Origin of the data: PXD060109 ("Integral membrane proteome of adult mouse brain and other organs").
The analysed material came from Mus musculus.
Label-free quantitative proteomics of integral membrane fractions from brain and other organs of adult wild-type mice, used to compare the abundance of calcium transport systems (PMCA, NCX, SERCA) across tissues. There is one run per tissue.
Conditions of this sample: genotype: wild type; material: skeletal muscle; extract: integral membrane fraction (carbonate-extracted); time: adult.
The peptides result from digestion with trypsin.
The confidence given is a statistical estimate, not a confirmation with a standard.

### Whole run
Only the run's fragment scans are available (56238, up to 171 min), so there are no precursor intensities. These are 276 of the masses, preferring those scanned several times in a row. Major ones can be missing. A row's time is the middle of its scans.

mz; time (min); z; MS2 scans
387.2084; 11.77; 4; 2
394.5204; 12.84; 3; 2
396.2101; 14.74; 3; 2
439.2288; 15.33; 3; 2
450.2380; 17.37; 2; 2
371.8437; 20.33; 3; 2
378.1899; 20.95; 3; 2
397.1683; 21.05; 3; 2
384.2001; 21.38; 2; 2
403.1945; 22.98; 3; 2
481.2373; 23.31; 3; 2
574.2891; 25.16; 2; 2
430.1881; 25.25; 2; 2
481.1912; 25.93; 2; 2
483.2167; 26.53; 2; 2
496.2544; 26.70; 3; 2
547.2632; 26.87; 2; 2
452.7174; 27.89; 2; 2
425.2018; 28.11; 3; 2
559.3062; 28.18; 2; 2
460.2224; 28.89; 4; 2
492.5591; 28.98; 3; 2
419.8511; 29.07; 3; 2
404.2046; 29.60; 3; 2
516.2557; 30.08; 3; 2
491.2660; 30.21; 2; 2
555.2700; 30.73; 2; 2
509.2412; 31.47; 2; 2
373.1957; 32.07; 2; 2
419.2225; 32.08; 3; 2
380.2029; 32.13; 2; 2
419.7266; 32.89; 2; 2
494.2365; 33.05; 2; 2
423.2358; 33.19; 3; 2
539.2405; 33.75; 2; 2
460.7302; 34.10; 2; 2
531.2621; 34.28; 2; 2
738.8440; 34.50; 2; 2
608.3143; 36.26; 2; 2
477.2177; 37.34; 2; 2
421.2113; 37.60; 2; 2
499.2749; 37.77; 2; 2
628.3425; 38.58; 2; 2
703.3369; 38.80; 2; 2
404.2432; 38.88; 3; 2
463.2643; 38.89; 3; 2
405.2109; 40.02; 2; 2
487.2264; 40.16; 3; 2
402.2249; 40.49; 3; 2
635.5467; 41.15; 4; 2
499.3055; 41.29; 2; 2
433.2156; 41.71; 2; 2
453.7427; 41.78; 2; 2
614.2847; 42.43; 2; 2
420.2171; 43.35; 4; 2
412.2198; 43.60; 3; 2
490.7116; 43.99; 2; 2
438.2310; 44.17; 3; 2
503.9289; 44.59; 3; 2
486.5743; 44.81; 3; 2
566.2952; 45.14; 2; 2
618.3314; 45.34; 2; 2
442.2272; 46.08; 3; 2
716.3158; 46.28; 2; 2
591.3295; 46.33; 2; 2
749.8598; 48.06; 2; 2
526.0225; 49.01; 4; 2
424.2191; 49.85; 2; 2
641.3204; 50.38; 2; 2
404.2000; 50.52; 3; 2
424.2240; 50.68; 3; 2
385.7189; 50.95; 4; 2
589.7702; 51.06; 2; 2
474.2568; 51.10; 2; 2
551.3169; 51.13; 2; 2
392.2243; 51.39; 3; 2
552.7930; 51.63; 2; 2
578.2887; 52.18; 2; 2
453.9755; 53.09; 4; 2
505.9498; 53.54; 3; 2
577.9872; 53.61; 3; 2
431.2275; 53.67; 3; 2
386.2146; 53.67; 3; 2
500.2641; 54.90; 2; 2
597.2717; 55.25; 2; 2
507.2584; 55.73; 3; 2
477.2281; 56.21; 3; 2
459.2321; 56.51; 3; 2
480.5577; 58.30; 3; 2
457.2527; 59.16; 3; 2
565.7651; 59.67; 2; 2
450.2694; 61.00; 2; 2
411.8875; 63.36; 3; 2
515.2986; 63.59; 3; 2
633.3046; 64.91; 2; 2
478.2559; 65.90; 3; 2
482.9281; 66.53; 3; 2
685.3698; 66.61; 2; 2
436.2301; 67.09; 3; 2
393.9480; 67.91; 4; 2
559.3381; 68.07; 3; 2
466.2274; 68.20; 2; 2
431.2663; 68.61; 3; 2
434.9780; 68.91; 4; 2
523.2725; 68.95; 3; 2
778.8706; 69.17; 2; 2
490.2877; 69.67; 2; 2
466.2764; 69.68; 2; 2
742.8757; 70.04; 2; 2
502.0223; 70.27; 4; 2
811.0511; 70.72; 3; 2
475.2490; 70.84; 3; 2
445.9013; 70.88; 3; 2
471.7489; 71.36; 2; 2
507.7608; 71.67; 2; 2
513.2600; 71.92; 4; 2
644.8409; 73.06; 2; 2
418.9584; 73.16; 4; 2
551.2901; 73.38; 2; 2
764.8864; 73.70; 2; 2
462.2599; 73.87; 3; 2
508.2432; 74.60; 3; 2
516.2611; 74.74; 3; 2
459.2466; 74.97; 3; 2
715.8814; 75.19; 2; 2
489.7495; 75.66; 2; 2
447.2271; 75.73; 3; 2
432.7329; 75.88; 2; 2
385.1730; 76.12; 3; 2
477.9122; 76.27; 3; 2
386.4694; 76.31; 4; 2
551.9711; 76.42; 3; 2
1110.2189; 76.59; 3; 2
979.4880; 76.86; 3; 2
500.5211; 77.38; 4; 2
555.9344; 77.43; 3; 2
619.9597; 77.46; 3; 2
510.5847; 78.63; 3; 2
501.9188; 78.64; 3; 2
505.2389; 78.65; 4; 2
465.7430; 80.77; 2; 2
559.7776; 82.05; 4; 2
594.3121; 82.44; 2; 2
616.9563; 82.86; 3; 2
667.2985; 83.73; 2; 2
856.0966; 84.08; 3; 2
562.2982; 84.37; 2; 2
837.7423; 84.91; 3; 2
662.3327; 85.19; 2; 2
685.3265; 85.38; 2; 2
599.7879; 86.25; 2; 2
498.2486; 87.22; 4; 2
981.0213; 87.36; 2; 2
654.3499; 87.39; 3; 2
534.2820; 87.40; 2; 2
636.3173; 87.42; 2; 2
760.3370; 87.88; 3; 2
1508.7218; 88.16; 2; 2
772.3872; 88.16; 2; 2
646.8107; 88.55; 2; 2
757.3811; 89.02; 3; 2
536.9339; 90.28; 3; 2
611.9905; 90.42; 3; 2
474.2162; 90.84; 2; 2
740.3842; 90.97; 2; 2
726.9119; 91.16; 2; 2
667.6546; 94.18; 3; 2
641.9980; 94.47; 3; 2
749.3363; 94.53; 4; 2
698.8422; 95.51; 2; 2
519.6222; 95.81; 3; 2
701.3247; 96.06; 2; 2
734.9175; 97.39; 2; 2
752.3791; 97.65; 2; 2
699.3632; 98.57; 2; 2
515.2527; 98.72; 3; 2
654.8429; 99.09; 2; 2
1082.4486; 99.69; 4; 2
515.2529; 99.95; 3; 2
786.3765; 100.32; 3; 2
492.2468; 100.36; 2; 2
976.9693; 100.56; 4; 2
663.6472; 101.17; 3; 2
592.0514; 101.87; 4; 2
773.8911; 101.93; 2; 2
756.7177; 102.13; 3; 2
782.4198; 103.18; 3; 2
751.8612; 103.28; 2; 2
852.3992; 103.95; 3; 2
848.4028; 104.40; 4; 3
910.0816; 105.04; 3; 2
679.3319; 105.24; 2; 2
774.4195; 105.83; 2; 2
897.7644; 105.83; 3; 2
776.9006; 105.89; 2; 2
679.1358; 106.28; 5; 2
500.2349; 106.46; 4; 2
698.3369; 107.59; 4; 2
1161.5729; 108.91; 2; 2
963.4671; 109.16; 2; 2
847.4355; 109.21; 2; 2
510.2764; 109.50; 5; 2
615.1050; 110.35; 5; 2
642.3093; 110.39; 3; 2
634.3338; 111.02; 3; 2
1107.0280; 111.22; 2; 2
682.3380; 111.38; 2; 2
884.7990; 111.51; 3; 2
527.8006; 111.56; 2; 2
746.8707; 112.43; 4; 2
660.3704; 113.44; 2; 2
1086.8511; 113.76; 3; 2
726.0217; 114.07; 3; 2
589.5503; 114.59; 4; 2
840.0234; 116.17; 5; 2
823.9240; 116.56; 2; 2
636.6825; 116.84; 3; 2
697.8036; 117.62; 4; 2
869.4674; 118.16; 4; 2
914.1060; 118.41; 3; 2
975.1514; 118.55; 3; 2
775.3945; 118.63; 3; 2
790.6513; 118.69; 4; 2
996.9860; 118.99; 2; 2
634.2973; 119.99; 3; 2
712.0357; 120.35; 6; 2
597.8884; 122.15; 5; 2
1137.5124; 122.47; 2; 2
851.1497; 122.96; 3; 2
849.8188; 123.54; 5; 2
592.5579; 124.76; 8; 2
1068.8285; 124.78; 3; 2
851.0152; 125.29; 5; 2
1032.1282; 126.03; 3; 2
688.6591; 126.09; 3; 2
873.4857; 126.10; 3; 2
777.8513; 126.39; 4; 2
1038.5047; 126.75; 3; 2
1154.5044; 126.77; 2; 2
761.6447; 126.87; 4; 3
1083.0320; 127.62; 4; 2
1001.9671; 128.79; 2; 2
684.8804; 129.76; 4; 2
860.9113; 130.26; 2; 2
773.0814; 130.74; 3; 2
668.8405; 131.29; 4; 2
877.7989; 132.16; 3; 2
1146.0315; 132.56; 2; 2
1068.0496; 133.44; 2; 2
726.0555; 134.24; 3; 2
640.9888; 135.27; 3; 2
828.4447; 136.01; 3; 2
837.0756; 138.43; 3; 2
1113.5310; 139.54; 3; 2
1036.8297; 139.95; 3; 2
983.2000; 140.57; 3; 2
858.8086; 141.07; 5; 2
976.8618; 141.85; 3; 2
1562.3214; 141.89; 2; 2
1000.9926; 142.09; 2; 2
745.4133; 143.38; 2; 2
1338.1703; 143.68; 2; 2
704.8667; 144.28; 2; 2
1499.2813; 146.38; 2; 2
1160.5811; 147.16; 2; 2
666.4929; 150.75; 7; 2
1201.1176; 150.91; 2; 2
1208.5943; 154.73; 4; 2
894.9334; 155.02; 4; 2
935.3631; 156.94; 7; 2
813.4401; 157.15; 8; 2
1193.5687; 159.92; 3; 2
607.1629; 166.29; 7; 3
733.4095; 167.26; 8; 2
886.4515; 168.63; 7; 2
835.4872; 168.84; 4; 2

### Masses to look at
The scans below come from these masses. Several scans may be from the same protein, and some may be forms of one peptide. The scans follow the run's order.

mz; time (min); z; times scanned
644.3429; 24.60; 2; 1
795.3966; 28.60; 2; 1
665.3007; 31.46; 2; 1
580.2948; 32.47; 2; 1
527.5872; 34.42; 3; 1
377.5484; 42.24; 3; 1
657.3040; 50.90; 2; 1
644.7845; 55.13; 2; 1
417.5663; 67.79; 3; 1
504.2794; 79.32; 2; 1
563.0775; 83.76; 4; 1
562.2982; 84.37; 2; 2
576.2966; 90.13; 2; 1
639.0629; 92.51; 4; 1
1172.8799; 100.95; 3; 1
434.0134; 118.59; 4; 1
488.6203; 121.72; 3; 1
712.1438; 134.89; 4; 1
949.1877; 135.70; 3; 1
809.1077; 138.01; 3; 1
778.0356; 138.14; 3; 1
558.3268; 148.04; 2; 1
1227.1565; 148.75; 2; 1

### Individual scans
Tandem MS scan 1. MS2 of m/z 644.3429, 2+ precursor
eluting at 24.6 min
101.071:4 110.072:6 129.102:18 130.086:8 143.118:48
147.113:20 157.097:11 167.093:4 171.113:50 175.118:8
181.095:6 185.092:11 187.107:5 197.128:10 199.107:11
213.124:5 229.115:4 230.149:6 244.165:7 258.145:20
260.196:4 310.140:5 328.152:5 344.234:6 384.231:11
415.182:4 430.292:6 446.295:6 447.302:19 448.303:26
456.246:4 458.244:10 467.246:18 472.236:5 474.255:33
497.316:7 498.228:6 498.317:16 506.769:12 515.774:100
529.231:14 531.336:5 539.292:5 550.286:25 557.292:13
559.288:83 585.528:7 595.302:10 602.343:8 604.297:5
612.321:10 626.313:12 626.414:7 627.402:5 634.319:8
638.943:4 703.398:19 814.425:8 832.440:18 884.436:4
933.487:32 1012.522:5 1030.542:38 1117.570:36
Plausible peptides: {"AVSPTETKPTEK": "high, 99%"}
Source protein: Titin (Ttn, A2ASS6)
Peak labels:
| m/z | ion |
|---|---|
| 129.102 | y1-H2O |
| 130.086 | y1-NH3 |
| 143.118 | a2 |
| 147.113 | y1 |
| 157.097 | internal SP-CO |
| 171.113 | b2 |
| 181.095 | internal PT-H2O |
| 185.092 | internal SP |
| 187.107 | internal VS |
| 199.107 | internal PT |
| 230.149 | a3 |
| 258.145 | b3 |
| 310.140 | internal PTE-H2O |
| 328.152 | internal PTE |
| 415.182 | internal SPTE |
| 456.246 | b5 |
| 458.244 | y8-H2O^2 |
| 467.246 | y8^2 |
| 474.255 | y4 |
| 506.769 | b10^2 |
| 515.774 | y9^2 |
| 550.286 | y10-H2O^2 |
| 557.292 | internal PTETK |
| 559.288 | y10^2 |
| 602.343 | y5 |
| 703.398 | y6 |
| 814.425 | b8 |
| 832.440 | y7 |
| 933.487 | y8 |
| 1012.522 | b10 |
| 1030.542 | y9 |
| 1117.570 | y10 |

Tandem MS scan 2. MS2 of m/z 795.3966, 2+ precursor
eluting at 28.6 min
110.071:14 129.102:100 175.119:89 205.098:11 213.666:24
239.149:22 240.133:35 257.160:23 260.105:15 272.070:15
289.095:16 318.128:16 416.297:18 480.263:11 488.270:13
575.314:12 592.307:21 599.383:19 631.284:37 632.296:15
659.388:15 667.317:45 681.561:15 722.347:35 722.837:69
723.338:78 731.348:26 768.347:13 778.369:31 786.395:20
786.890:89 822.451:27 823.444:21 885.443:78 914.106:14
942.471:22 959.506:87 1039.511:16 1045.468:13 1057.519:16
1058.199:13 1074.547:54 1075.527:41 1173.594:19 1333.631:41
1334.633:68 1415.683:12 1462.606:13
Plausible peptides: {"KQC[Carbamidomethyl]VDHYNEIKR": "high, 99%"}
Source protein: NADH dehydrogenase [ubiquinone] 1 alpha subcomplex subunit 10, mitochondrial (Ndufa10, Q99LC3)
Peak labels:
| m/z | ion |
|---|---|
| 110.071 | imm. H |
| 175.119 | y1 |
| 239.149 | b2-H2O |
| 240.133 | b2-NH3 |
| 257.160 | b2 |
| 260.105 | internal C[Carbamidomethyl]V |
| 289.095 | internal QC[Carbamidomethyl] |
| 416.297 | y3 |
| 480.263 | y7^2 |
| 631.284 | b5 |
| 659.388 | y5 |
| 667.317 | y10^2 |
| 722.347 | y11-H2O^2 |
| 722.837 | y11-NH3^2 |
| 723.338 | y11-NH3^2 iso1 |
| 731.348 | y11^2 |
| 768.347 | b6 |
| 786.395 | precursor-H2O^2 |
| 786.890 | precursor-NH3^2 |
| 822.451 | y6 |
| 942.471 | y7-NH3 |
| 959.506 | y7 |
| 1045.468 | b8 |
| 1057.519 | y8-NH3 |
| 1074.547 | y8 |
| 1173.594 | y9 |
| 1333.631 | y10 |
| 1415.683 | b11 |

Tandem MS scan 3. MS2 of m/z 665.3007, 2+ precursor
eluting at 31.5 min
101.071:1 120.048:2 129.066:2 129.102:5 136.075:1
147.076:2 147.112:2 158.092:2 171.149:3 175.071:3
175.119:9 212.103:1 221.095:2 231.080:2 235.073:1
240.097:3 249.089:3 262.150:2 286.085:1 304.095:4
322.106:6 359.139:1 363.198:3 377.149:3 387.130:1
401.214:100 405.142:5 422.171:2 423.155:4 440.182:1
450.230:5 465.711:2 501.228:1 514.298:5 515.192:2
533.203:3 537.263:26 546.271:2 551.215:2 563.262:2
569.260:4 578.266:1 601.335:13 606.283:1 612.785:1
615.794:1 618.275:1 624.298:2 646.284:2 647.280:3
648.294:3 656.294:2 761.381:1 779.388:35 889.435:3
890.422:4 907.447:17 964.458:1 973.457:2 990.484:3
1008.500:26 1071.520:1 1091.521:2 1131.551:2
Plausible peptides: {"SSM[Oxidation]TQLESSTSR": "high, 99%"}
Source protein: Titin (Ttn, A2ASS6)
Peak labels:
| m/z | ion |
|---|---|
| 101.071 | imm. Q |
| 147.076 | a2 |
| 158.092 | y1-NH3 |
| 175.071 | b2 |
| 175.119 | y1 |
| 221.095 | internal M[Oxidation]T-CO |
| 231.080 | internal M[Oxidation]T-H2O |
| 235.073 | internal SM[Oxidation] |
| 249.089 | internal M[Oxidation]T |
| 262.150 | y2 |
| 304.095 | b3-H2O |
| 322.106 | b3 |
| 359.139 | internal M[Oxidation]TQ-H2O |
| 363.198 | y3 |
| 377.149 | internal M[Oxidation]TQ |
| 405.142 | b4-H2O |
| 423.155 | b4 |
| 450.230 | y4 |
| 533.203 | b5-H2O |
| 537.263 | y5 |
| 546.271 | y10-CH4SO^2 |
| 551.215 | b5 |
| 569.260 | y10-H2O^2 |
| 578.266 | y10^2 |
| 612.785 | y11-H2O^2 |
| 646.284 | b6-H2O |
| 648.294 | y6-H2O |
| 656.294 | precursor-H2O^2 |
| 761.381 | y7-H2O |
| 779.388 | y7 |
| 889.435 | y8-H2O |
| 890.422 | y8-NH3 |
| 907.447 | y8 |
| 990.484 | y9-H2O |
| 1008.500 | y9 |

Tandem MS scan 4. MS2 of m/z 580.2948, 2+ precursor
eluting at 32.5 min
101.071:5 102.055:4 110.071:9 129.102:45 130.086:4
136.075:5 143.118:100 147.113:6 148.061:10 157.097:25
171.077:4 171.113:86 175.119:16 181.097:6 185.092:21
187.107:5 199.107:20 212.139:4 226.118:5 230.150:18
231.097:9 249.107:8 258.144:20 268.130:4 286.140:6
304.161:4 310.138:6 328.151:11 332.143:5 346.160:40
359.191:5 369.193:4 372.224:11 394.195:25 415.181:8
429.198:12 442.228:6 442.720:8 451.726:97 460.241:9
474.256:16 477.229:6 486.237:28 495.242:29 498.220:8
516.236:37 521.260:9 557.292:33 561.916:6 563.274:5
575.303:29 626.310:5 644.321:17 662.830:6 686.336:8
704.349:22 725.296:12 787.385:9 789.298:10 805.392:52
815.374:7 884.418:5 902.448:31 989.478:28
Compared with scan 1, the neutral mass is about 128.10 Da lighter. Recurring here: scan 1's b2 and b3. Moved by the same mass: that scan's b8 to 686.336 (b7 here), y4 to 346.160 (y3 here), y5 to 474.256 (y4 here), y6 to 575.303 (y5 here), y7 to 704.349 (y6 here).
Plausible peptides: {"AVSPTETKPTE": "high, 99%"}
Source protein: Titin (Ttn, A2ASS6)
Peak labels:
| m/z | ion |
|---|---|
| 102.055 | imm. E |
| 143.118 | a2 |
| 148.061 | y1 |
| 157.097 | internal SP-CO |
| 171.113 | b2 |
| 181.097 | internal PT-H2O |
| 185.092 | internal SP |
| 187.107 | internal VS |
| 199.107 | internal PT |
| 230.150 | a3 |
| 231.097 | y2-H2O |
| 249.107 | y2 |
| 258.144 | b3 |
| 268.130 | internal SPT-H2O |
| 286.140 | internal SPT |
| 328.151 | y3-H2O |
| 332.143 | internal TET |
| 346.160 | y3 |
| 359.191 | internal ETK |
| 394.195 | y7-H2O^2 |
| 415.181 | internal SPTE |
| 429.198 | internal PTET |
| 442.720 | y8-H2O^2 |
| 451.726 | y8^2 |
| 460.241 | internal TETK |
| 474.256 | y4 |
| 486.237 | y9-H2O^2 |
| 495.242 | y9^2 |
| 557.292 | y5-H2O |
| 575.303 | y5 |
| 686.336 | b7 |
| 704.349 | y6 |
| 787.385 | y7-H2O |
| 805.392 | y7 |
| 902.448 | y8 |
| 989.478 | y9 |

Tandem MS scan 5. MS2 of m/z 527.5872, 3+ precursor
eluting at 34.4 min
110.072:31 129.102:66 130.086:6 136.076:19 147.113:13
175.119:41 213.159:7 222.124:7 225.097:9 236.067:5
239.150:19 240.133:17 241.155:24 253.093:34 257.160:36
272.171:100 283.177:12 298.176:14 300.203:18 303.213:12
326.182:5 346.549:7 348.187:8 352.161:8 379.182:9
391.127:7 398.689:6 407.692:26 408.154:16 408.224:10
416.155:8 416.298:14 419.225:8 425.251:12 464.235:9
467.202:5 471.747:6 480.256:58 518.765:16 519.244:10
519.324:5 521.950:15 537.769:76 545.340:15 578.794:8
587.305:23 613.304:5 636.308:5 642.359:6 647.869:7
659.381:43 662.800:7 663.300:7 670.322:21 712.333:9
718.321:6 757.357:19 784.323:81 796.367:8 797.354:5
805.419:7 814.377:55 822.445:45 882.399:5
Relative to scan 2, the neutral mass is about 9.04 Da lighter. Recurring here: that scan's b2, y1, y3, y5, y6 and y7^2. Shifted by that mass, divided by the ion's charge: scan 2's y10^2 to 662.800.
Plausible peptides: {"KQC[Trioxidation]VDHYNEIKR": "fairly high, 90%"}
Source protein: NADH dehydrogenase [ubiquinone] 1 alpha subcomplex subunit 10, mitochondrial (Ndufa10, Q99LC3)
Peak labels:
| m/z | ion |
|---|---|
| 110.072 | imm. H |
| 136.076 | imm. Y |
| 175.119 | y1 |
| 225.097 | internal DH-CO |
| 239.150 | b2-H2O |
| 240.133 | b2-NH3 |
| 253.093 | internal DH |
| 257.160 | b2 |
| 303.213 | y2 |
| 352.161 | internal VDH |
| 391.127 | b3-NH3 |
| 408.154 | b3 |
| 416.155 | internal DHY |
| 416.298 | y3 |
| 471.747 | y7-NH3^2 |
| 480.256 | y7^2 |
| 537.769 | y8^2 |
| 545.340 | y4 |
| 578.794 | y9-NH3^2 |
| 587.305 | y9^2 |
| 642.359 | y5-NH3 |
| 659.381 | y5 |
| 662.800 | y10^2 |
| 663.300 | y10^2 iso1 |
| 718.321 | y11-NH3^2 |
| 805.419 | y6-NH3 |
| 822.445 | y6 |

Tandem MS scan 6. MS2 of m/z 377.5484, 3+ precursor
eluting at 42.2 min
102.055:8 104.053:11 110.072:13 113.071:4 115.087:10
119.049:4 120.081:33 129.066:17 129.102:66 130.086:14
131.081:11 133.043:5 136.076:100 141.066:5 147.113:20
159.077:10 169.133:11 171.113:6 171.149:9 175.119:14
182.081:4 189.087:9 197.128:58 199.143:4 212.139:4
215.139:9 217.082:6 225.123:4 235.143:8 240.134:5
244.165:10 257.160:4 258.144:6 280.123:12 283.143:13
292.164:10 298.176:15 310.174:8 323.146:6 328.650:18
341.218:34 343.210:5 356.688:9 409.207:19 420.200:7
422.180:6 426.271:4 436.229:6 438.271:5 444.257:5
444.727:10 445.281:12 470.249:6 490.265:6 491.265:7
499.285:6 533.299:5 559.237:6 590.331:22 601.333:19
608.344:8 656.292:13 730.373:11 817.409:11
Plausible peptides: {"GQHLPVSAPPK": "fairly high, 90%"}
Source protein: Titin (Ttn, A2ASS6)
Peak labels:
| m/z | ion |
|---|---|
| 110.072 | imm. H |
| 129.102 | y1-H2O |
| 130.086 | y1-NH3 |
| 147.113 | y1 |
| 171.113 | y3^2 |
| 244.165 | y2 |
| 323.146 | b3 |
| 341.218 | y3 |
| 436.229 | b4 |
| 499.285 | y5 |

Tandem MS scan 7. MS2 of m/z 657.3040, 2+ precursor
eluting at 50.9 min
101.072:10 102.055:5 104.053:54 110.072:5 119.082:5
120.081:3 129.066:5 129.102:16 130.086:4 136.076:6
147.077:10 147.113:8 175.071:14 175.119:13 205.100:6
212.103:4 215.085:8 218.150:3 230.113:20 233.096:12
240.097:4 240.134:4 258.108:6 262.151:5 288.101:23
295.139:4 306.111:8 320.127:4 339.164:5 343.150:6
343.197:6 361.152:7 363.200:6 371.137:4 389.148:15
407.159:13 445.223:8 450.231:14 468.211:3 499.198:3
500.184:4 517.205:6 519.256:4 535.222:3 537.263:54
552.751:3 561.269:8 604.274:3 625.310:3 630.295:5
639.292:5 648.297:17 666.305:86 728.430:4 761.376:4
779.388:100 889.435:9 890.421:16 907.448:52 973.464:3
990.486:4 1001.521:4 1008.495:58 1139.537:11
Compared with scan 3, the neutral mass is about 15.99 Da lighter. Recurring here: that scan's y1, y2, y3, y4, y5, y7, y8 and y9. Moved by the same mass: scan 3's b3 to 306.111, b4 to 407.159, b5 to 535.222.
Plausible peptides: {"SSMTQLESSTSR": "high, 99%"}
Source protein: Titin (Ttn, A2ASS6)
Peak labels:
| m/z | ion |
|---|---|
| 101.072 | imm. Q |
| 102.055 | imm. E |
| 104.053 | imm. M |
| 147.077 | a2 |
| 175.071 | b2 |
| 175.119 | y1 |
| 205.100 | internal MT-CO |
| 212.103 | internal TQ-H2O |
| 215.085 | internal MT-H2O |
| 230.113 | internal TQ |
| 233.096 | internal MT |
| 262.151 | y2 |
| 288.101 | b3-H2O |
| 306.111 | b3 |
| 320.127 | internal SMT |
| 343.197 | internal TQL |
| 361.152 | internal MTQ |
| 363.200 | y3 |
| 389.148 | b4-H2O |
| 407.159 | b4 |
| 445.223 | y8-H2O^2 |
| 450.231 | y4 |
| 517.205 | b5-H2O |
| 519.256 | y5-H2O |
| 535.222 | b5 |
| 537.263 | y5 |
| 561.269 | y10-H2O^2 |
| 630.295 | b6-H2O |
| 648.297 | b6 |
| 666.305 | y6 |
| 761.376 | y7-H2O |
| 779.388 | y7 |
| 889.435 | y8-H2O |
| 890.421 | y8-NH3 |
| 907.448 | y8 |
| 990.486 | y9-H2O |
| 1008.495 | y9 |
| 1139.537 | y10 |

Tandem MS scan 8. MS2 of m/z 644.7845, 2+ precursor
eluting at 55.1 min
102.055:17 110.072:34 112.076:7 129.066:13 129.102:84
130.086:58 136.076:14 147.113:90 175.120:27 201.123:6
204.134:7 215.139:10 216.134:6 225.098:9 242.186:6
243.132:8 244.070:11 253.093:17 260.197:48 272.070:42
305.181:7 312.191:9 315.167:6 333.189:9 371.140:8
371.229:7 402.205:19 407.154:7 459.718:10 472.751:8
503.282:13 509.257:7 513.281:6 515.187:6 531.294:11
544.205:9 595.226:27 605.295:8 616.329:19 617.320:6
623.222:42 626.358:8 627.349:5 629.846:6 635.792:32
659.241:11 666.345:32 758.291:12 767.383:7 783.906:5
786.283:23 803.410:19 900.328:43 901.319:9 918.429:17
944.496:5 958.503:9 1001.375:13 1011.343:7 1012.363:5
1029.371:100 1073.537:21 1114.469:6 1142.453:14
Plausible peptides: {"[Gln->pyro-Glu]-QC[Carbamidomethyl]VDHYNEIK": "high, 99%"}
Source protein: NADH dehydrogenase [ubiquinone] 1 alpha subcomplex subunit 10, mitochondrial (Ndufa10, Q99LC3)
Peak labels:
| m/z | ion |
|---|---|
| 102.055 | imm. E |
| 110.072 | imm. H |
| 129.102 | y1-H2O |
| 130.086 | y1-NH3 |
| 136.076 | imm. Y |
| 147.113 | y1 |
| 215.139 | internal EI-CO |
| 225.098 | internal DH-CO |
| 242.186 | y2-H2O |
| 243.132 | internal EI |
| 253.093 | internal DH |
| 260.197 | y2 |
| 272.070 | b2 |
| 371.140 | b3 |
| 371.229 | y3-H2O |
| 402.205 | y6^2 |
| 407.154 | internal YNE |
| 459.718 | y7^2 |
| 503.282 | y4 |
| 509.257 | y8^2 |
| 515.187 | b8^2 |
| 595.226 | a5 |
| 623.222 | b5 |
| 666.345 | y5 |
| 758.291 | a6 |
| 786.283 | b6 |
| 803.410 | y6 |
| 900.328 | b7 |
| 918.429 | y7 |
| 1001.375 | a8 |
| 1029.371 | b8 |
| 1142.453 | b9 |

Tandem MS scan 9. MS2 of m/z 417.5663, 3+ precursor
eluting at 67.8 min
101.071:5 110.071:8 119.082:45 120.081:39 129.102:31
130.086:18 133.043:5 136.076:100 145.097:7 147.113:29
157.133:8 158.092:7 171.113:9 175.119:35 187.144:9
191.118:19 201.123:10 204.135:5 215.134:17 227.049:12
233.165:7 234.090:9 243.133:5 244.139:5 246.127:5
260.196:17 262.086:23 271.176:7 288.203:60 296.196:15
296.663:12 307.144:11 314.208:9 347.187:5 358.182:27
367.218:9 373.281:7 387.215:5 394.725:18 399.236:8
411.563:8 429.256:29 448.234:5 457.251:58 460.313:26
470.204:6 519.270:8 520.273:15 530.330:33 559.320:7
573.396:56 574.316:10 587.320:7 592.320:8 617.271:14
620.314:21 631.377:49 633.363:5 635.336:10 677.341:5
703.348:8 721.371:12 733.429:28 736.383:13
Plausible peptides: {"SRNVYTLEIR": "high, 99%"}
Source protein: Titin (Ttn, A2ASS6)
Peak labels:
| m/z | ion |
|---|---|
| 136.076 | imm. Y |
| 158.092 | y1-NH3 |
| 175.119 | y1 |
| 244.139 | b2 |
| 271.176 | y2-NH3 |
| 288.203 | y2 |
| 358.182 | b3 |
| 399.236 | y3-H2O |
| 411.563 | precursor-H2O^3 |
| 429.256 | a4 |
| 457.251 | b4 |
| 530.330 | y4 |
| 592.320 | a5 |
| 620.314 | b5 |
| 631.377 | y5 |
| 703.348 | b6-H2O |
Probable second peptide in the scan: TC[Carbamidomethyl]LSLIK [z=2] - y1 147.113, y2 260.196, b2 262.086, y3 373.281, y4 460.313, y5 573.396, y6 733.429

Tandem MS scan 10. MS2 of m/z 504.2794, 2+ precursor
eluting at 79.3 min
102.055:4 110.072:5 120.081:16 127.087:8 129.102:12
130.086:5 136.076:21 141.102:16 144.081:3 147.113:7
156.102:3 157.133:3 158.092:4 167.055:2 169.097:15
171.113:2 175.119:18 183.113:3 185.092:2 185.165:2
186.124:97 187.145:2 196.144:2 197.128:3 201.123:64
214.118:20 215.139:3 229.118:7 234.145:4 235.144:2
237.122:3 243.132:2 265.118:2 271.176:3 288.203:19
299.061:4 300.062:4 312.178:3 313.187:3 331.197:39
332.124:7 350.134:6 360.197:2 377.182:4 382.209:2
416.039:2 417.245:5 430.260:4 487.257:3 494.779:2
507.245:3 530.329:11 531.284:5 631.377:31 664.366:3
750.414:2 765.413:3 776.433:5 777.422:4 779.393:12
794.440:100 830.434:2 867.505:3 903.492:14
Against scan 9, this peptide measures about 243.13 Da lighter. Shared peaks include that scan's y1, y2, y4 and y5. Moved by the same mass: scan 9's b4 to 214.118 (b2 here), b5 to 377.182 (b3 here).
Plausible peptides: {"NVYTLEIR": "high, 99%"}
Source protein: Titin (Ttn, A2ASS6)
Peak labels:
| m/z | ion |
|---|---|
| 102.055 | imm. E |
| 136.076 | imm. Y |
| 158.092 | y1-NH3 |
| 175.119 | y1 |
| 186.124 | a2 |
| 187.145 | internal TL-CO |
| 197.128 | internal TL-H2O |
| 214.118 | b2 |
| 215.139 | internal TL |
| 237.122 | internal YT-CO |
| 243.132 | internal LE |
| 265.118 | internal YT |
| 271.176 | y2-NH3 |
| 288.203 | y2 |
| 377.182 | b3 |
| 417.245 | y3 |
| 507.245 | internal YTLE |
| 530.329 | y4 |
| 631.377 | y5 |
| 776.433 | y6-H2O |
| 794.440 | y6 |

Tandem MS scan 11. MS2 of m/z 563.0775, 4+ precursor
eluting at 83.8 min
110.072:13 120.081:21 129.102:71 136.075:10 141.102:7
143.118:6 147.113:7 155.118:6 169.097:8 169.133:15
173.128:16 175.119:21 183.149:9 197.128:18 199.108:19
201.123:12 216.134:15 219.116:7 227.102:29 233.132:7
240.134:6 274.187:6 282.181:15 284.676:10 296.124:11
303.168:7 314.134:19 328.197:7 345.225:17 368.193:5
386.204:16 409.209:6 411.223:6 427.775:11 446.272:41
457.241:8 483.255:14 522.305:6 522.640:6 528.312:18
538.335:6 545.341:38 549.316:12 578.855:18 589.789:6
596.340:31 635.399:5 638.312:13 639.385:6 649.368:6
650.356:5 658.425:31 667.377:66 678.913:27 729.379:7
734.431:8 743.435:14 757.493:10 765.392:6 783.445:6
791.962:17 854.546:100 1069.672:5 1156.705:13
Plausible peptides: {"KQEPIAPESISSKPVIVTGLR": "high, 99%"}
Source protein: Titin (Ttn, A2ASS6)
Peak labels:
| m/z | ion |
|---|---|
| 120.081 | b2-H2O^2 |
| 141.102 | internal AP-CO |
| 169.097 | internal AP |
| 169.133 | internal PV-CO |
| 173.128 | internal SI-CO |
| 175.119 | y1 |
| 197.128 | internal PV |
| 199.108 | internal EP-CO |
| 201.123 | internal SI |
| 216.134 | internal SK |
| 227.102 | internal EP |
| 240.134 | b2-NH3 |
| 282.181 | internal PIA |
| 296.124 | internal PES-H2O |
| 303.168 | internal SSK |
| 314.134 | internal PES |
| 328.197 | y3-NH3 |
| 345.225 | y3 |
| 368.193 | b3-H2O |
| 386.204 | b3 |
| 411.223 | internal EPIA |
| 427.775 | y8^2 |
| 446.272 | y4 |
| 483.255 | b4 |
| 528.312 | y15^3 |
| 545.341 | y5 |
| 578.855 | y11^2 |
| 596.340 | b5 |
| 635.399 | y12^2 |
| 639.385 | a6 |
| 649.368 | b6-H2O |
| 650.356 | b6-NH3 |
| 658.425 | y6 |
| 667.377 | b6 |
| 678.913 | y13^2 |
| 734.431 | y14-H2O^2 |
| 743.435 | y14^2 |
| 757.493 | y7 |
| 783.445 | y15-NH3^2 |
| 791.962 | y15^2 |
| 854.546 | y8 |
| 1069.672 | y10 |
| 1156.705 | y11 |

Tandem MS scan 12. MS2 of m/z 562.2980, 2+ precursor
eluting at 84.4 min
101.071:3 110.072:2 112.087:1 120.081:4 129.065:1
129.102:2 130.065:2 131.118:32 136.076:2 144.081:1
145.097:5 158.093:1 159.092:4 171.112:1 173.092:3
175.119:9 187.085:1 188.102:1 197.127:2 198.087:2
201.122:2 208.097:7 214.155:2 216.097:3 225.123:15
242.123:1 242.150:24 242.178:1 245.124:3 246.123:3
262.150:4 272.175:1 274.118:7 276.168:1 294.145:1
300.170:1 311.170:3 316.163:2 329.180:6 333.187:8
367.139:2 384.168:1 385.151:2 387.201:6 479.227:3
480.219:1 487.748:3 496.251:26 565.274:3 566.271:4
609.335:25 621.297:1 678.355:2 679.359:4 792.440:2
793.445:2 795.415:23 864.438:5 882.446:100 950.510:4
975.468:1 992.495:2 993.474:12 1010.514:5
Plausible peptides: {"LQSWLYASR": "high, 99%"}
Source protein: NADH dehydrogenase [ubiquinone] 1 alpha subcomplex subunit 10, mitochondrial (Ndufa10, Q99LC3)
Peak labels:
| m/z | ion |
|---|---|
| 101.071 | imm. Q |
| 112.087 | imm. R-NH3 |
| 136.076 | imm. Y |
| 158.093 | y1-NH3 |
| 159.092 | imm. W |
| 175.119 | y1 |
| 188.102 | internal QS-CO |
| 198.087 | internal QS-H2O |
| 214.155 | a2 |
| 216.097 | internal QS |
| 225.123 | b2-NH3 |
| 242.150 | b2 |
| 245.124 | y2-NH3 |
| 246.123 | internal SW-CO |
| 262.150 | y2 |
| 272.175 | internal WL-CO |
| 274.118 | internal SW |
| 300.170 | internal WL |
| 311.170 | b3-H2O |
| 316.163 | y3-NH3 |
| 329.180 | b3 |
| 333.187 | y3 |
| 387.201 | internal SWL |
| 479.227 | y4-NH3 |
| 496.251 | y4 |
| 609.335 | y5 |
| 795.415 | y6 |
| 864.438 | y7-H2O |
| 882.446 | y7 |
| 992.495 | y8-H2O |
| 993.474 | y8-NH3 |
| 1010.514 | y8 |

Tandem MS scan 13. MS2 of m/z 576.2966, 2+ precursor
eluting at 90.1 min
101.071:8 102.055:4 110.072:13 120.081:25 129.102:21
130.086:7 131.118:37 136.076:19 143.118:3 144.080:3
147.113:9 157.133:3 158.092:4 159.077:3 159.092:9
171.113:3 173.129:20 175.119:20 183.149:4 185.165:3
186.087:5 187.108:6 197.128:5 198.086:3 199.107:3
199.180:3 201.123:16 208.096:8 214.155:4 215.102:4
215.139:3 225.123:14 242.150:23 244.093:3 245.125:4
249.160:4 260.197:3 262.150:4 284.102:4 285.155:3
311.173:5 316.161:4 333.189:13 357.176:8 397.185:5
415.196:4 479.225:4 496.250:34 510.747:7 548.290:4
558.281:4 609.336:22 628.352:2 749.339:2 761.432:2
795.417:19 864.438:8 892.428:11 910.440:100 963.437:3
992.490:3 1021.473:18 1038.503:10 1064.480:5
Relative to scan 12, this peptide measures about 28.00 Da heavier. The peaks in common include that scan's b2, y1, y2, y3, y4, y5 and y6. Shifted by that mass: that scan's b3 to 357.176, y7 to 910.440, y8 to 1038.503.
Plausible peptides: {"LQS[Formyl]WLYASR": "fairly high, 90%"}
Source protein: NADH dehydrogenase [ubiquinone] 1 alpha subcomplex subunit 10, mitochondrial (Ndufa10, Q99LC3)
Peak labels:
| m/z | ion |
|---|---|
| 101.071 | imm. Q |
| 136.076 | imm. Y |
| 158.092 | y1-NH3 |
| 159.077 | internal AS |
| 159.092 | imm. W |
| 175.119 | y1 |
| 214.155 | a2 |
| 225.123 | b2-NH3 |
| 242.150 | b2 |
| 244.093 | internal QS[Formyl] |
| 245.125 | y2-NH3 |
| 262.150 | y2 |
| 316.161 | y3-NH3 |
| 333.189 | y3 |
| 357.176 | b3 |
| 397.185 | internal S[Formyl]WL-H2O |
| 415.196 | internal S[Formyl]WL |
| 479.225 | y4-NH3 |
| 496.250 | y4 |
| 510.747 | y8-H2O^2 |
| 609.336 | y5 |
| 795.417 | y6 |
| 892.428 | y7-H2O |
| 910.440 | y7 |
| 1021.473 | y8-NH3 |
| 1038.503 | y8 |

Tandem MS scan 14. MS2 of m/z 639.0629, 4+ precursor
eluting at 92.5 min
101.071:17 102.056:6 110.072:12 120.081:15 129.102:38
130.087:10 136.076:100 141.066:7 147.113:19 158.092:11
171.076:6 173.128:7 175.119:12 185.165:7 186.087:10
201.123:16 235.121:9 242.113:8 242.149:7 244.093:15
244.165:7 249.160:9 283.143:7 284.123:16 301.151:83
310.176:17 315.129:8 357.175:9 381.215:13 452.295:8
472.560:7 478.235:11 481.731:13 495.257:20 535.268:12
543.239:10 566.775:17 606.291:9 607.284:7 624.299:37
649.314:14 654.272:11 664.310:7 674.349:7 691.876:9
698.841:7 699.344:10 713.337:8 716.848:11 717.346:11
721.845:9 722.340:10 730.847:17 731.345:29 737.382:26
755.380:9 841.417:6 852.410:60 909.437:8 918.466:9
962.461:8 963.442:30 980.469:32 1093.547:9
Plausible peptides: {"KGDPHEM[Oxidation]KVTSAYLQDIENAYK": "high, 99%"}
Source protein: NADH dehydrogenase [ubiquinone] 1 alpha subcomplex subunit 10, mitochondrial (Ndufa10, Q99LC3)
Peak labels:
| m/z | ion |
|---|---|
| 101.071 | imm. Q |
| 102.056 | imm. E |
| 110.072 | imm. H |
| 129.102 | y1-H2O |
| 130.087 | y1-NH3 |
| 136.076 | imm. Y |
| 147.113 | y1 |
| 158.092 | internal NA-CO |
| 173.128 | internal VT-CO |
| 186.087 | internal NA |
| 201.123 | internal VT |
| 235.121 | internal PH |
| 242.149 | internal LQ |
| 244.093 | internal QD |
| 283.143 | b3-H2O |
| 284.123 | b3-NH3 |
| 301.151 | b3 |
| 310.176 | y2 |
| 315.129 | internal ENA |
| 357.175 | internal LQD |
| 381.215 | y3 |
| 478.235 | y4-NH3 |
| 481.731 | y8-H2O^2 |
| 495.257 | y4 |
| 535.268 | b5 |
| 606.291 | b16^3 |
| 624.299 | y5 |
| 649.314 | b12^2 |
| 664.310 | b6 |
| 698.841 | y12-H2O^2 |
| 699.344 | y12-H2O^2 iso1 |
| 721.845 | b13-H2O^2 |
| 722.340 | b13-H2O^2 iso1 |
| 730.847 | b13^2 |
| 731.345 | b13^2 iso1 |
| 737.382 | y6 |
| 852.410 | y7 |
| 962.461 | y8-H2O |
| 963.442 | y8-NH3 |
| 980.469 | y8 |
| 1093.547 | y9 |

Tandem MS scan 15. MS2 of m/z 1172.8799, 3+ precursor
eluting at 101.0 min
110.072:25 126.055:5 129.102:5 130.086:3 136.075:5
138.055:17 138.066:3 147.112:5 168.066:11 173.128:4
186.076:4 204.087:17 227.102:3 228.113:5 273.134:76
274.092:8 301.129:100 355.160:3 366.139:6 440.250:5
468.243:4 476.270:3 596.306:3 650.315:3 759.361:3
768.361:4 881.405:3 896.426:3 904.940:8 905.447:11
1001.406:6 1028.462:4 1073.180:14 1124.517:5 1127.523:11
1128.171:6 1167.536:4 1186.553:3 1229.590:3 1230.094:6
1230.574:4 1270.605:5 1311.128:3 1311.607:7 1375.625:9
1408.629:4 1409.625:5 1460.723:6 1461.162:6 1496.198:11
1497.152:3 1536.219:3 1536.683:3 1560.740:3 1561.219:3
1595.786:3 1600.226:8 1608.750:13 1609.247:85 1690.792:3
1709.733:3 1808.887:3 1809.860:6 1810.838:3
Plausible peptides: {"HYPEAGIQYSSTTTGDGRPLDIEFSGSC[Propionamide]SLEK": "low, 40%"}
Source protein: NADH dehydrogenase [ubiquinone] 1 alpha subcomplex subunit 10, mitochondrial (Ndufa10, Q99LC3), if the peptide is right
Peak labels:
| m/z | ion |
|---|---|
| 110.072 | imm. H |
| 129.102 | y1-H2O |
| 130.086 | y1-NH3 |
| 136.075 | imm. Y |
| 147.112 | y1 |
| 227.102 | internal PE |
| 273.134 | a2 |
| 301.129 | b2 |
| 355.160 | internal PEAG |
| 468.243 | internal PEAGI |
| 476.270 | y4 |
| 596.306 | internal PEAGIQ |
| 650.315 | y5 |
| 768.361 | b7 |
| 881.405 | y8 |
| 896.426 | b8 |
| 904.940 | y16^2 |
| 905.447 | y16^2 iso1 |
| 1028.462 | y9 |
| 1229.590 | y23^2 |
| 1230.094 | y23^2 iso1 |
| 1270.605 | y11 |
| 1311.128 | y24^2 |
| 1536.683 | b14 |
| 1595.786 | y14 |
| 1600.226 | y30-NH3^2 |
| 1608.750 | y30^2 |
| 1808.887 | y16 |

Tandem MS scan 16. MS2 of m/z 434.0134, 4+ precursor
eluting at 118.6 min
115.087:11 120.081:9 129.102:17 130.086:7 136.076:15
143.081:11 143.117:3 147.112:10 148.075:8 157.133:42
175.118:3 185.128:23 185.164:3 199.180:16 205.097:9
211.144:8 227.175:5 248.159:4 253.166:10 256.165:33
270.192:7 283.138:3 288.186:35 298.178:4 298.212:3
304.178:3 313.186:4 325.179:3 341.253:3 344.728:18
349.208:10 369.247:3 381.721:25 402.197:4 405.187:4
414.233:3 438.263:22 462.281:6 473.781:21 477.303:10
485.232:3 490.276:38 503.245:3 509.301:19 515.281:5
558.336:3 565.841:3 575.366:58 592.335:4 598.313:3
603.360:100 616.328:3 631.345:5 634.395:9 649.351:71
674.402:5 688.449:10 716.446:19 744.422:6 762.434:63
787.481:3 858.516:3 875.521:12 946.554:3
Plausible peptides: {"LRYGLLAAILGDKTTK": "high, 99%"}
Source protein: NADH dehydrogenase [ubiquinone] 1 alpha subcomplex subunit 10, mitochondrial (Ndufa10, Q99LC3)
Peak labels:
| m/z | ion |
|---|---|
| 115.087 | internal AA-CO |
| 129.102 | y1-H2O |
| 130.086 | y1-NH3 |
| 136.076 | imm. Y |
| 143.081 | internal AA |
| 147.112 | y1 |
| 157.133 | internal LA-CO |
| 185.128 | internal LA |
| 199.180 | internal LL-CO |
| 227.175 | internal LL |
| 248.159 | y2 |
| 253.166 | b2-NH3 |
| 256.165 | internal LAA |
| 270.192 | b2 |
| 298.212 | internal LLA |
| 325.179 | y6^2 |
| 349.208 | y3 |
| 369.247 | internal LLAA |
| 381.721 | y7^2 |
| 402.197 | internal GDKT |
| 414.233 | internal LGDK |
| 438.263 | y8^2 |
| 462.281 | b13^3 |
| 473.781 | y9^2 |
| 477.303 | y4 |
| 490.276 | b4 |
| 509.301 | y10^2 |
| 565.841 | y11^2 |
| 575.366 | a5 |
| 592.335 | y5 |
| 603.360 | b5 |
| 631.345 | y6-H2O |
| 649.351 | y6 |
| 688.449 | a6 |
| 716.446 | b6 |
| 744.422 | y7-H2O |
| 762.434 | y7 |
| 787.481 | b7 |
| 858.516 | b8 |
| 875.521 | y8 |
| 946.554 | y9 |

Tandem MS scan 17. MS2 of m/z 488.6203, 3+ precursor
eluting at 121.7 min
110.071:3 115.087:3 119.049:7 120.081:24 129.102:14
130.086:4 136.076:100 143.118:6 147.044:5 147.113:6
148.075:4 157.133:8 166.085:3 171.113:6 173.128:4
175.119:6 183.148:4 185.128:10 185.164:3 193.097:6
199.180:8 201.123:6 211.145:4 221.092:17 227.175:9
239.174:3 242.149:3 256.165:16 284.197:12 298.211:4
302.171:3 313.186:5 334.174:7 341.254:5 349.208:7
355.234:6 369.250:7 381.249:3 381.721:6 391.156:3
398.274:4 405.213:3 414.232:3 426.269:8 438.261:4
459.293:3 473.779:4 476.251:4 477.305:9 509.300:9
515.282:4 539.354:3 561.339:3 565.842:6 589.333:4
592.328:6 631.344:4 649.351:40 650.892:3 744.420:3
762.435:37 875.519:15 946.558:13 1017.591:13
Compared with scan 16, the neutral mass is about 269.19 Da lighter. Recurring here: scan 16's y7, y7^2, y8, y8^2, y9, y9^2, y10^2 and y11^2. Shifted by that mass: that scan's b4 to 221.092 (b2 here), b5 to 334.174 (b3 here), b8 to 589.333 (b6 here).
Plausible peptides: {"YGLLAAILGDKTTK": "high, 99%"}
Source protein: NADH dehydrogenase [ubiquinone] 1 alpha subcomplex subunit 10, mitochondrial (Ndufa10, Q99LC3)
Peak labels:
| m/z | ion |
|---|---|
| 129.102 | y1-H2O |
| 130.086 | y1-NH3 |
| 136.076 | imm. Y |
| 143.118 | internal GL-CO |
| 147.113 | y1 |
| 157.133 | internal LA-CO |
| 171.113 | internal GL |
| 185.128 | internal LA |
| 193.097 | a2 |
| 199.180 | internal LL-CO |
| 221.092 | b2 |
| 227.175 | internal LL |
| 256.165 | internal LAA |
| 284.197 | internal GLL |
| 298.211 | internal LLA |
| 334.174 | b3 |
| 349.208 | y3 |
| 355.234 | internal GLLA |
| 369.250 | internal LLAA |
| 381.721 | y7^2 |
| 414.232 | internal LGDK |
| 438.261 | y8^2 |
| 459.293 | y4-H2O |
| 473.779 | y9^2 |
| 477.305 | y4 |
| 509.300 | y10^2 |
| 561.339 | a6 |
| 565.842 | y11^2 |
| 589.333 | b6 |
| 592.328 | y5 |
| 631.344 | y6-H2O |
| 649.351 | y6 |
| 650.892 | y13^2 |
| 744.420 | y7-H2O |
| 762.435 | y7 |
| 875.519 | y8 |
| 946.558 | y9 |
| 1017.591 | y10 |

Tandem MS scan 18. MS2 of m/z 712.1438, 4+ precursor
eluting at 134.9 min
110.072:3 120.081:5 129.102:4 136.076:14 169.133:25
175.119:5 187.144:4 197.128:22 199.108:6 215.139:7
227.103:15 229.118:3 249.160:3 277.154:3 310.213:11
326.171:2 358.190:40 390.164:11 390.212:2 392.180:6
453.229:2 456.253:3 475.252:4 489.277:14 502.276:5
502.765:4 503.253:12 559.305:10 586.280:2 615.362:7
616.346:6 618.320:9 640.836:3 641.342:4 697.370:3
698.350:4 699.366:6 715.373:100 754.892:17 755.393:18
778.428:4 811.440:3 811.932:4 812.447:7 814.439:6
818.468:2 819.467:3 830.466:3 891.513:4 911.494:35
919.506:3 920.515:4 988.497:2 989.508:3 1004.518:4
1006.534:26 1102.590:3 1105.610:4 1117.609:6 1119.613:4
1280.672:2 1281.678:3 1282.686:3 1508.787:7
Plausible peptides: {"LTLPEYLPPHAVIYIDVPVPEVQSR": "fairly high, 90%"}
Source protein: NADH dehydrogenase [ubiquinone] 1 alpha subcomplex subunit 10, mitochondrial (Ndufa10, Q99LC3)
Peak labels:
| m/z | ion |
|---|---|
| 110.072 | imm. H |
| 136.076 | imm. Y |
| 175.119 | y1 |
| 187.144 | a2 |
| 197.128 | b2-H2O |
| 199.108 | internal PE-CO |
| 215.139 | b2 |
| 227.103 | internal PE |
| 229.118 | internal ID |
| 249.160 | internal YL-CO |
| 277.154 | internal YL |
| 310.213 | b3-H2O |
| 326.171 | internal VPE |
| 358.190 | y6^2 |
| 390.164 | internal PEY |
| 390.212 | y3 |
| 392.180 | internal YID |
| 456.253 | y8^2 |
| 489.277 | y4 |
| 502.276 | internal PPHAV |
| 503.253 | internal LPEY |
| 615.362 | internal PPHAVI |
| 618.320 | y5 |
| 698.350 | y6-NH3 |
| 699.366 | b6-H2O |
| 715.373 | y6 |
| 812.447 | b7-H2O |
| 814.439 | y7 |
| 830.466 | b7 |
| 911.494 | y8 |
| 1105.610 | b20-H2O^2 |

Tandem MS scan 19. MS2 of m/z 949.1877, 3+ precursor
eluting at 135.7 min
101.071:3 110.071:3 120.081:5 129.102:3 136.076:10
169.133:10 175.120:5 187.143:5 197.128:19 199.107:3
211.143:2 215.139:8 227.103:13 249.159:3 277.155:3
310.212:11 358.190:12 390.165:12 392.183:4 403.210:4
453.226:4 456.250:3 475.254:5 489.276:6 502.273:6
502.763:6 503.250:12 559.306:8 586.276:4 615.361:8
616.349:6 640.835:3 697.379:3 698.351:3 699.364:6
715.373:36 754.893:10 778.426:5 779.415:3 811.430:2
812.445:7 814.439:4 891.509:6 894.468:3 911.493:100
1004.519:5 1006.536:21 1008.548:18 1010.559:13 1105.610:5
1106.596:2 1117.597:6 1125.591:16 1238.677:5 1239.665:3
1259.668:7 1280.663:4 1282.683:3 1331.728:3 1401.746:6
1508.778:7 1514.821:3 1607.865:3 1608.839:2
The same neutral mass as scan 18, at another charge. Shared peaks include scan 18's b2, y1, y4, y6, y6^2, y7, y8 and y8^2.
Plausible peptides: {"LTLPEYLPPHAVIYIDVPVPEVQSR": "high, 99%"}
Source protein: NADH dehydrogenase [ubiquinone] 1 alpha subcomplex subunit 10, mitochondrial (Ndufa10, Q99LC3)
Peak labels:
| m/z | ion |
|---|---|
| 101.071 | imm. Q |
| 110.071 | imm. H |
| 136.076 | imm. Y |
| 175.120 | y1 |
| 187.143 | a2 |
| 197.128 | b2-H2O |
| 199.107 | internal PE-CO |
| 211.143 | internal LP |
| 215.139 | b2 |
| 227.103 | internal PE |
| 249.159 | internal YL-CO |
| 277.155 | internal YL |
| 310.212 | b3-H2O |
| 358.190 | y6^2 |
| 390.165 | internal PEY |
| 392.183 | internal YID |
| 403.210 | internal PPHA |
| 456.250 | y8^2 |
| 489.276 | y4 |
| 502.273 | internal PPHAV |
| 503.250 | internal LPEY |
| 615.361 | internal PPHAVI |
| 698.351 | y6-NH3 |
| 699.364 | b6-H2O |
| 715.373 | y6 |
| 814.439 | y7 |
| 894.468 | y8-NH3 |
| 911.493 | y8 |
| 1008.548 | y18^2 |
| 1010.559 | y9 |
| 1105.610 | b20-H2O^2 |
| 1125.591 | y10 |
| 1238.677 | y11 |
| 1259.668 | y22^2 |
| 1331.728 | b12 |
| 1401.746 | y12 |
| 1514.821 | y13 |

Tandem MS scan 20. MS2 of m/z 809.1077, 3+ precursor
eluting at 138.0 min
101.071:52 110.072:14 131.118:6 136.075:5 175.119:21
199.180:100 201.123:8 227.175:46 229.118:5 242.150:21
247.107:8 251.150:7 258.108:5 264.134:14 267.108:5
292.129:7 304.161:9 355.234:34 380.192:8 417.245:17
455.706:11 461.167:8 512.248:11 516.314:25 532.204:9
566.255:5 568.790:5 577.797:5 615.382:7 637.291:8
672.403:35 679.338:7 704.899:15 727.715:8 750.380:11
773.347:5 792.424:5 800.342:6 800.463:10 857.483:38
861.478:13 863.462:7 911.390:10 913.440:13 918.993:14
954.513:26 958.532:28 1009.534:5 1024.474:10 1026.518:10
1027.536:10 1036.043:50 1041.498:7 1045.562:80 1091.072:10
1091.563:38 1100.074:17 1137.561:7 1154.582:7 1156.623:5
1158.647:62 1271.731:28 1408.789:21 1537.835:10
Plausible peptides: {"LLQYADALEHLLSTGQGVVLER": "high, 99%"}
Source protein: NADH dehydrogenase [ubiquinone] 1 alpha subcomplex subunit 10, mitochondrial (Ndufa10, Q99LC3)
Peak labels:
| m/z | ion |
|---|---|
| 101.071 | imm. Q |
| 110.072 | imm. H |
| 136.075 | imm. Y |
| 175.119 | y1 |
| 199.180 | a2 |
| 201.123 | internal LS |
| 227.175 | b2 |
| 242.150 | internal LQ |
| 251.150 | internal HL |
| 258.108 | internal ADA |
| 264.134 | internal QY-CO |
| 267.108 | internal EH |
| 292.129 | internal QY |
| 304.161 | y2 |
| 355.234 | b3 |
| 380.192 | internal LEH |
| 417.245 | y3 |
| 516.314 | y4 |
| 568.790 | b10-H2O^2 |
| 577.797 | b10^2 |
| 615.382 | y5 |
| 672.403 | y6 |
| 704.899 | y13^2 |
| 800.463 | y7 |
| 857.483 | y8 |
| 861.478 | y16^2 |
| 918.993 | y17^2 |
| 954.513 | y18^2 |
| 958.532 | y9 |
| 1036.043 | y19^2 |
| 1045.562 | y10 |
| 1091.072 | y20-H2O^2 |
| 1091.563 | y20-NH3^2 |
| 1100.074 | y20^2 |
| 1137.561 | b10-NH3 |
| 1154.582 | b10 |
| 1156.623 | y21^2 |
| 1158.647 | y11 |
| 1271.731 | y12 |
| 1408.789 | y13 |
| 1537.835 | y14 |

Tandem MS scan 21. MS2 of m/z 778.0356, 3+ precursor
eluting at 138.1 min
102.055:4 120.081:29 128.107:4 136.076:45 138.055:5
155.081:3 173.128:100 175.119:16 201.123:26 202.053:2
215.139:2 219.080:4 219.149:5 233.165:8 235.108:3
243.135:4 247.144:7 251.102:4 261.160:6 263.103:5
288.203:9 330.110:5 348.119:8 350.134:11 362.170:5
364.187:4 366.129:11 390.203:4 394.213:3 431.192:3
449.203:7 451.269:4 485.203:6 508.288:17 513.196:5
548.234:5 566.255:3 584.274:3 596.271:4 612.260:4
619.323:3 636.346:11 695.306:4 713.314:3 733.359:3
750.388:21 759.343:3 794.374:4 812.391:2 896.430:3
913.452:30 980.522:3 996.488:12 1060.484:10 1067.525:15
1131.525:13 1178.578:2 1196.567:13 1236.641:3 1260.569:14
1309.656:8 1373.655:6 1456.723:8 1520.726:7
Plausible peptides: {"SIYSDFVFLEAM[Oxidation]YNQGYIR": "high, 99%"}
Source protein: NADH dehydrogenase [ubiquinone] 1 alpha subcomplex subunit 10, mitochondrial (Ndufa10, Q99LC3)
Peak labels:
| m/z | ion |
|---|---|
| 102.055 | imm. E |
| 120.081 | imm. F |
| 136.076 | imm. Y |
| 173.128 | a2 |
| 175.119 | y1 |
| 201.123 | b2 |
| 215.139 | internal LE-CO |
| 219.080 | internal AM[Oxidation] |
| 219.149 | internal FV-CO |
| 233.165 | internal FL-CO |
| 235.108 | internal DF-CO |
| 243.135 | internal LE |
| 247.144 | internal FV |
| 251.102 | internal YS |
| 261.160 | internal FL |
| 263.103 | internal DF |
| 288.203 | y2 |
| 348.119 | internal YSD-H2O |
| 350.134 | internal SDF |
| 362.170 | internal DFV |
| 364.187 | b3 |
| 366.129 | internal YSD |
| 390.203 | internal FLE |
| 394.213 | internal FVF |
| 449.203 | internal SDFV |
| 451.269 | y3 |
| 508.288 | y4 |
| 513.196 | internal YSDF |
| 548.234 | b5-H2O |
| 619.323 | y5-NH3 |
| 636.346 | y5 |
| 695.306 | b6-H2O |
| 713.314 | b6 |
| 733.359 | y6-NH3 |
| 750.388 | y6 |
| 794.374 | b7-H2O |
| 896.430 | y7-NH3 |
| 913.452 | y7 |
| 996.488 | y8-CH4SO |
| 1060.484 | y8 |
| 1067.525 | y9-CH4SO |
| 1131.525 | y9 |
| 1196.567 | y10-CH4SO |
| 1260.569 | y10 |
| 1309.656 | y11-CH4SO |
| 1373.655 | y11 |
| 1456.723 | y12-CH4SO |
| 1520.726 | y12 |

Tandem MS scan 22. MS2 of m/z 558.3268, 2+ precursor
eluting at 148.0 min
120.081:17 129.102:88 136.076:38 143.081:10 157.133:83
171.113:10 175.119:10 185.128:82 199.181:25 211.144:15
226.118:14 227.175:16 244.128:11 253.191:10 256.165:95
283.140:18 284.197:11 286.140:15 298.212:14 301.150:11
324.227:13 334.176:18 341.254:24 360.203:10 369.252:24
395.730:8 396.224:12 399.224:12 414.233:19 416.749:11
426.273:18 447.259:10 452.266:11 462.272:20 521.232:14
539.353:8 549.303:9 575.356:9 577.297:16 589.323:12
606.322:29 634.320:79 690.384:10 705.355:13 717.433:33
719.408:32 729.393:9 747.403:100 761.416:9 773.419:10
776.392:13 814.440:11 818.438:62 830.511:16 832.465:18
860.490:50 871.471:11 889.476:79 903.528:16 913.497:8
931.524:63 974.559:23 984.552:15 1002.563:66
Plausible peptides: no peptide assigned

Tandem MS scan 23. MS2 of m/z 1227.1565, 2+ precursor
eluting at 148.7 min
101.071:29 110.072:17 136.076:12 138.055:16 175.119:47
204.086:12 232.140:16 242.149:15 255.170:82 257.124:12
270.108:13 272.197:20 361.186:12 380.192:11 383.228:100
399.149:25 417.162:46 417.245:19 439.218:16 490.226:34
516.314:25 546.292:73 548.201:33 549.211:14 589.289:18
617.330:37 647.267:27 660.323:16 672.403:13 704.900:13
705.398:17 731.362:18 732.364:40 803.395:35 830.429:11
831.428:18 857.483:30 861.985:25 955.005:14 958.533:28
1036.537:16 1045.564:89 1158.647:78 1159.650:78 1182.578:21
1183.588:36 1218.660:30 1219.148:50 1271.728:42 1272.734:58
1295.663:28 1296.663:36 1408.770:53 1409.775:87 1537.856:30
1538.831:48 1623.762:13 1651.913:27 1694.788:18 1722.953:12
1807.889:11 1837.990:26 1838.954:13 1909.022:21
Compared with scan 20, the neutral mass is about 28.00 Da heavier. The peaks in common include scan 20's y4, y6, y8, y9, y10, y11, y12 and y13^2. Shifted by that mass: that scan's b2 to 255.170, b3 to 383.228, b10 to 1182.578.
Plausible peptides: {"[Formyl]-LLQYADALEHLLSTGQGVVLER": "fairly high, 90%"}
Source protein: NADH dehydrogenase [ubiquinone] 1 alpha subcomplex subunit 10, mitochondrial (Ndufa10, Q99LC3)
Peak labels:
| m/z | ion |
|---|---|
| 101.071 | imm. Q |
| 110.072 | imm. H |
| 136.076 | imm. Y |
| 175.119 | y1 |
| 242.149 | internal LQ |
| 255.170 | b2 |
| 380.192 | internal LEH |
| 383.228 | b3 |
| 417.245 | y3 |
| 516.314 | y4 |
| 546.292 | b4 |
| 617.330 | b5 |
| 672.403 | y6 |
| 704.900 | y13^2 |
| 705.398 | y13^2 iso1 |
| 803.395 | b7 |
| 857.483 | y8 |
| 958.533 | y9 |
| 1045.564 | y10 |
| 1158.647 | y11 |
| 1159.650 | y11 iso1 |
| 1182.578 | b10 |
| 1271.728 | y12 |
| 1272.734 | y12 iso1 |
| 1295.663 | b11 |
| 1296.663 | b11 iso1 |

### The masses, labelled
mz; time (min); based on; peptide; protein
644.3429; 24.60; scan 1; AVSPTETKPTEK; Ttn
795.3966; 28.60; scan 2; KQC[Carbamidomethyl]VDHYNEIKR; Ndufa10
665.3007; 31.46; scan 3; SSM[Oxidation]TQLESSTSR; Ttn
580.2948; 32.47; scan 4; AVSPTETKPTE; Ttn
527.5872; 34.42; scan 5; KQC[Trioxidation]VDHYNEIKR; Ndufa10
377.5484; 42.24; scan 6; GQHLPVSAPPK; Ttn
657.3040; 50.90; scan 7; SSMTQLESSTSR; Ttn
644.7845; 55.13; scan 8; [Gln->pyro-Glu]-QC[Carbamidomethyl]VDHYNEIK; Ndufa10
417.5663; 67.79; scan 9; SRNVYTLEIR; Ttn
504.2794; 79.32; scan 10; NVYTLEIR; Ttn
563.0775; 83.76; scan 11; KQEPIAPESISSKPVIVTGLR; Ttn
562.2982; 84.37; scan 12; LQSWLYASR; Ndufa10
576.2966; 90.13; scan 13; LQS[Formyl]WLYASR; Ndufa10
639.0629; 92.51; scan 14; KGDPHEM[Oxidation]KVTSAYLQDIENAYK; Ndufa10
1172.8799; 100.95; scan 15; HYPEAGIQYSSTTTGDGRPLDIEFSGSC[Propionamide]SLEK (only a guess); Ndufa10, if the peptide is right
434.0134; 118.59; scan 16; LRYGLLAAILGDKTTK; Ndufa10
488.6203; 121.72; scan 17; YGLLAAILGDKTTK; Ndufa10
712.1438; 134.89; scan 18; LTLPEYLPPHAVIYIDVPVPEVQSR; Ndufa10
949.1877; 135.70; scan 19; LTLPEYLPPHAVIYIDVPVPEVQSR; Ndufa10
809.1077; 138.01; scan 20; LLQYADALEHLLSTGQGVVLER; Ndufa10
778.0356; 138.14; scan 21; SIYSDFVFLEAM[Oxidation]YNQGYIR; Ndufa10
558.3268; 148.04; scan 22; unlabelled; -
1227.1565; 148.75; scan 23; [Formyl]-LLQYADALEHLLSTGQGVVLER; Ndufa10

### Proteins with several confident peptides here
- Scans 1, 3, 4, 6, 7, 9, 10 and 11: 7 peptides of Titin (Ttn, A2ASS6). These scans cover residues 34486-34508, 34628-34648, 34974-34983 and 35096-35107 of its 35213 residues.
- Scans 2, 5, 8, 12, 13, 14, 16, 17, 18, 19, 20, 21 and 23: 9 peptides of NADH dehydrogenase [ubiquinone] 1 alpha subcomplex subunit 10, mitochondrial (Ndufa10, Q99LC3). These scans cover residues 36-51, 131-217 and 221-242 of its 355 residues. Scan 15 may belong here too.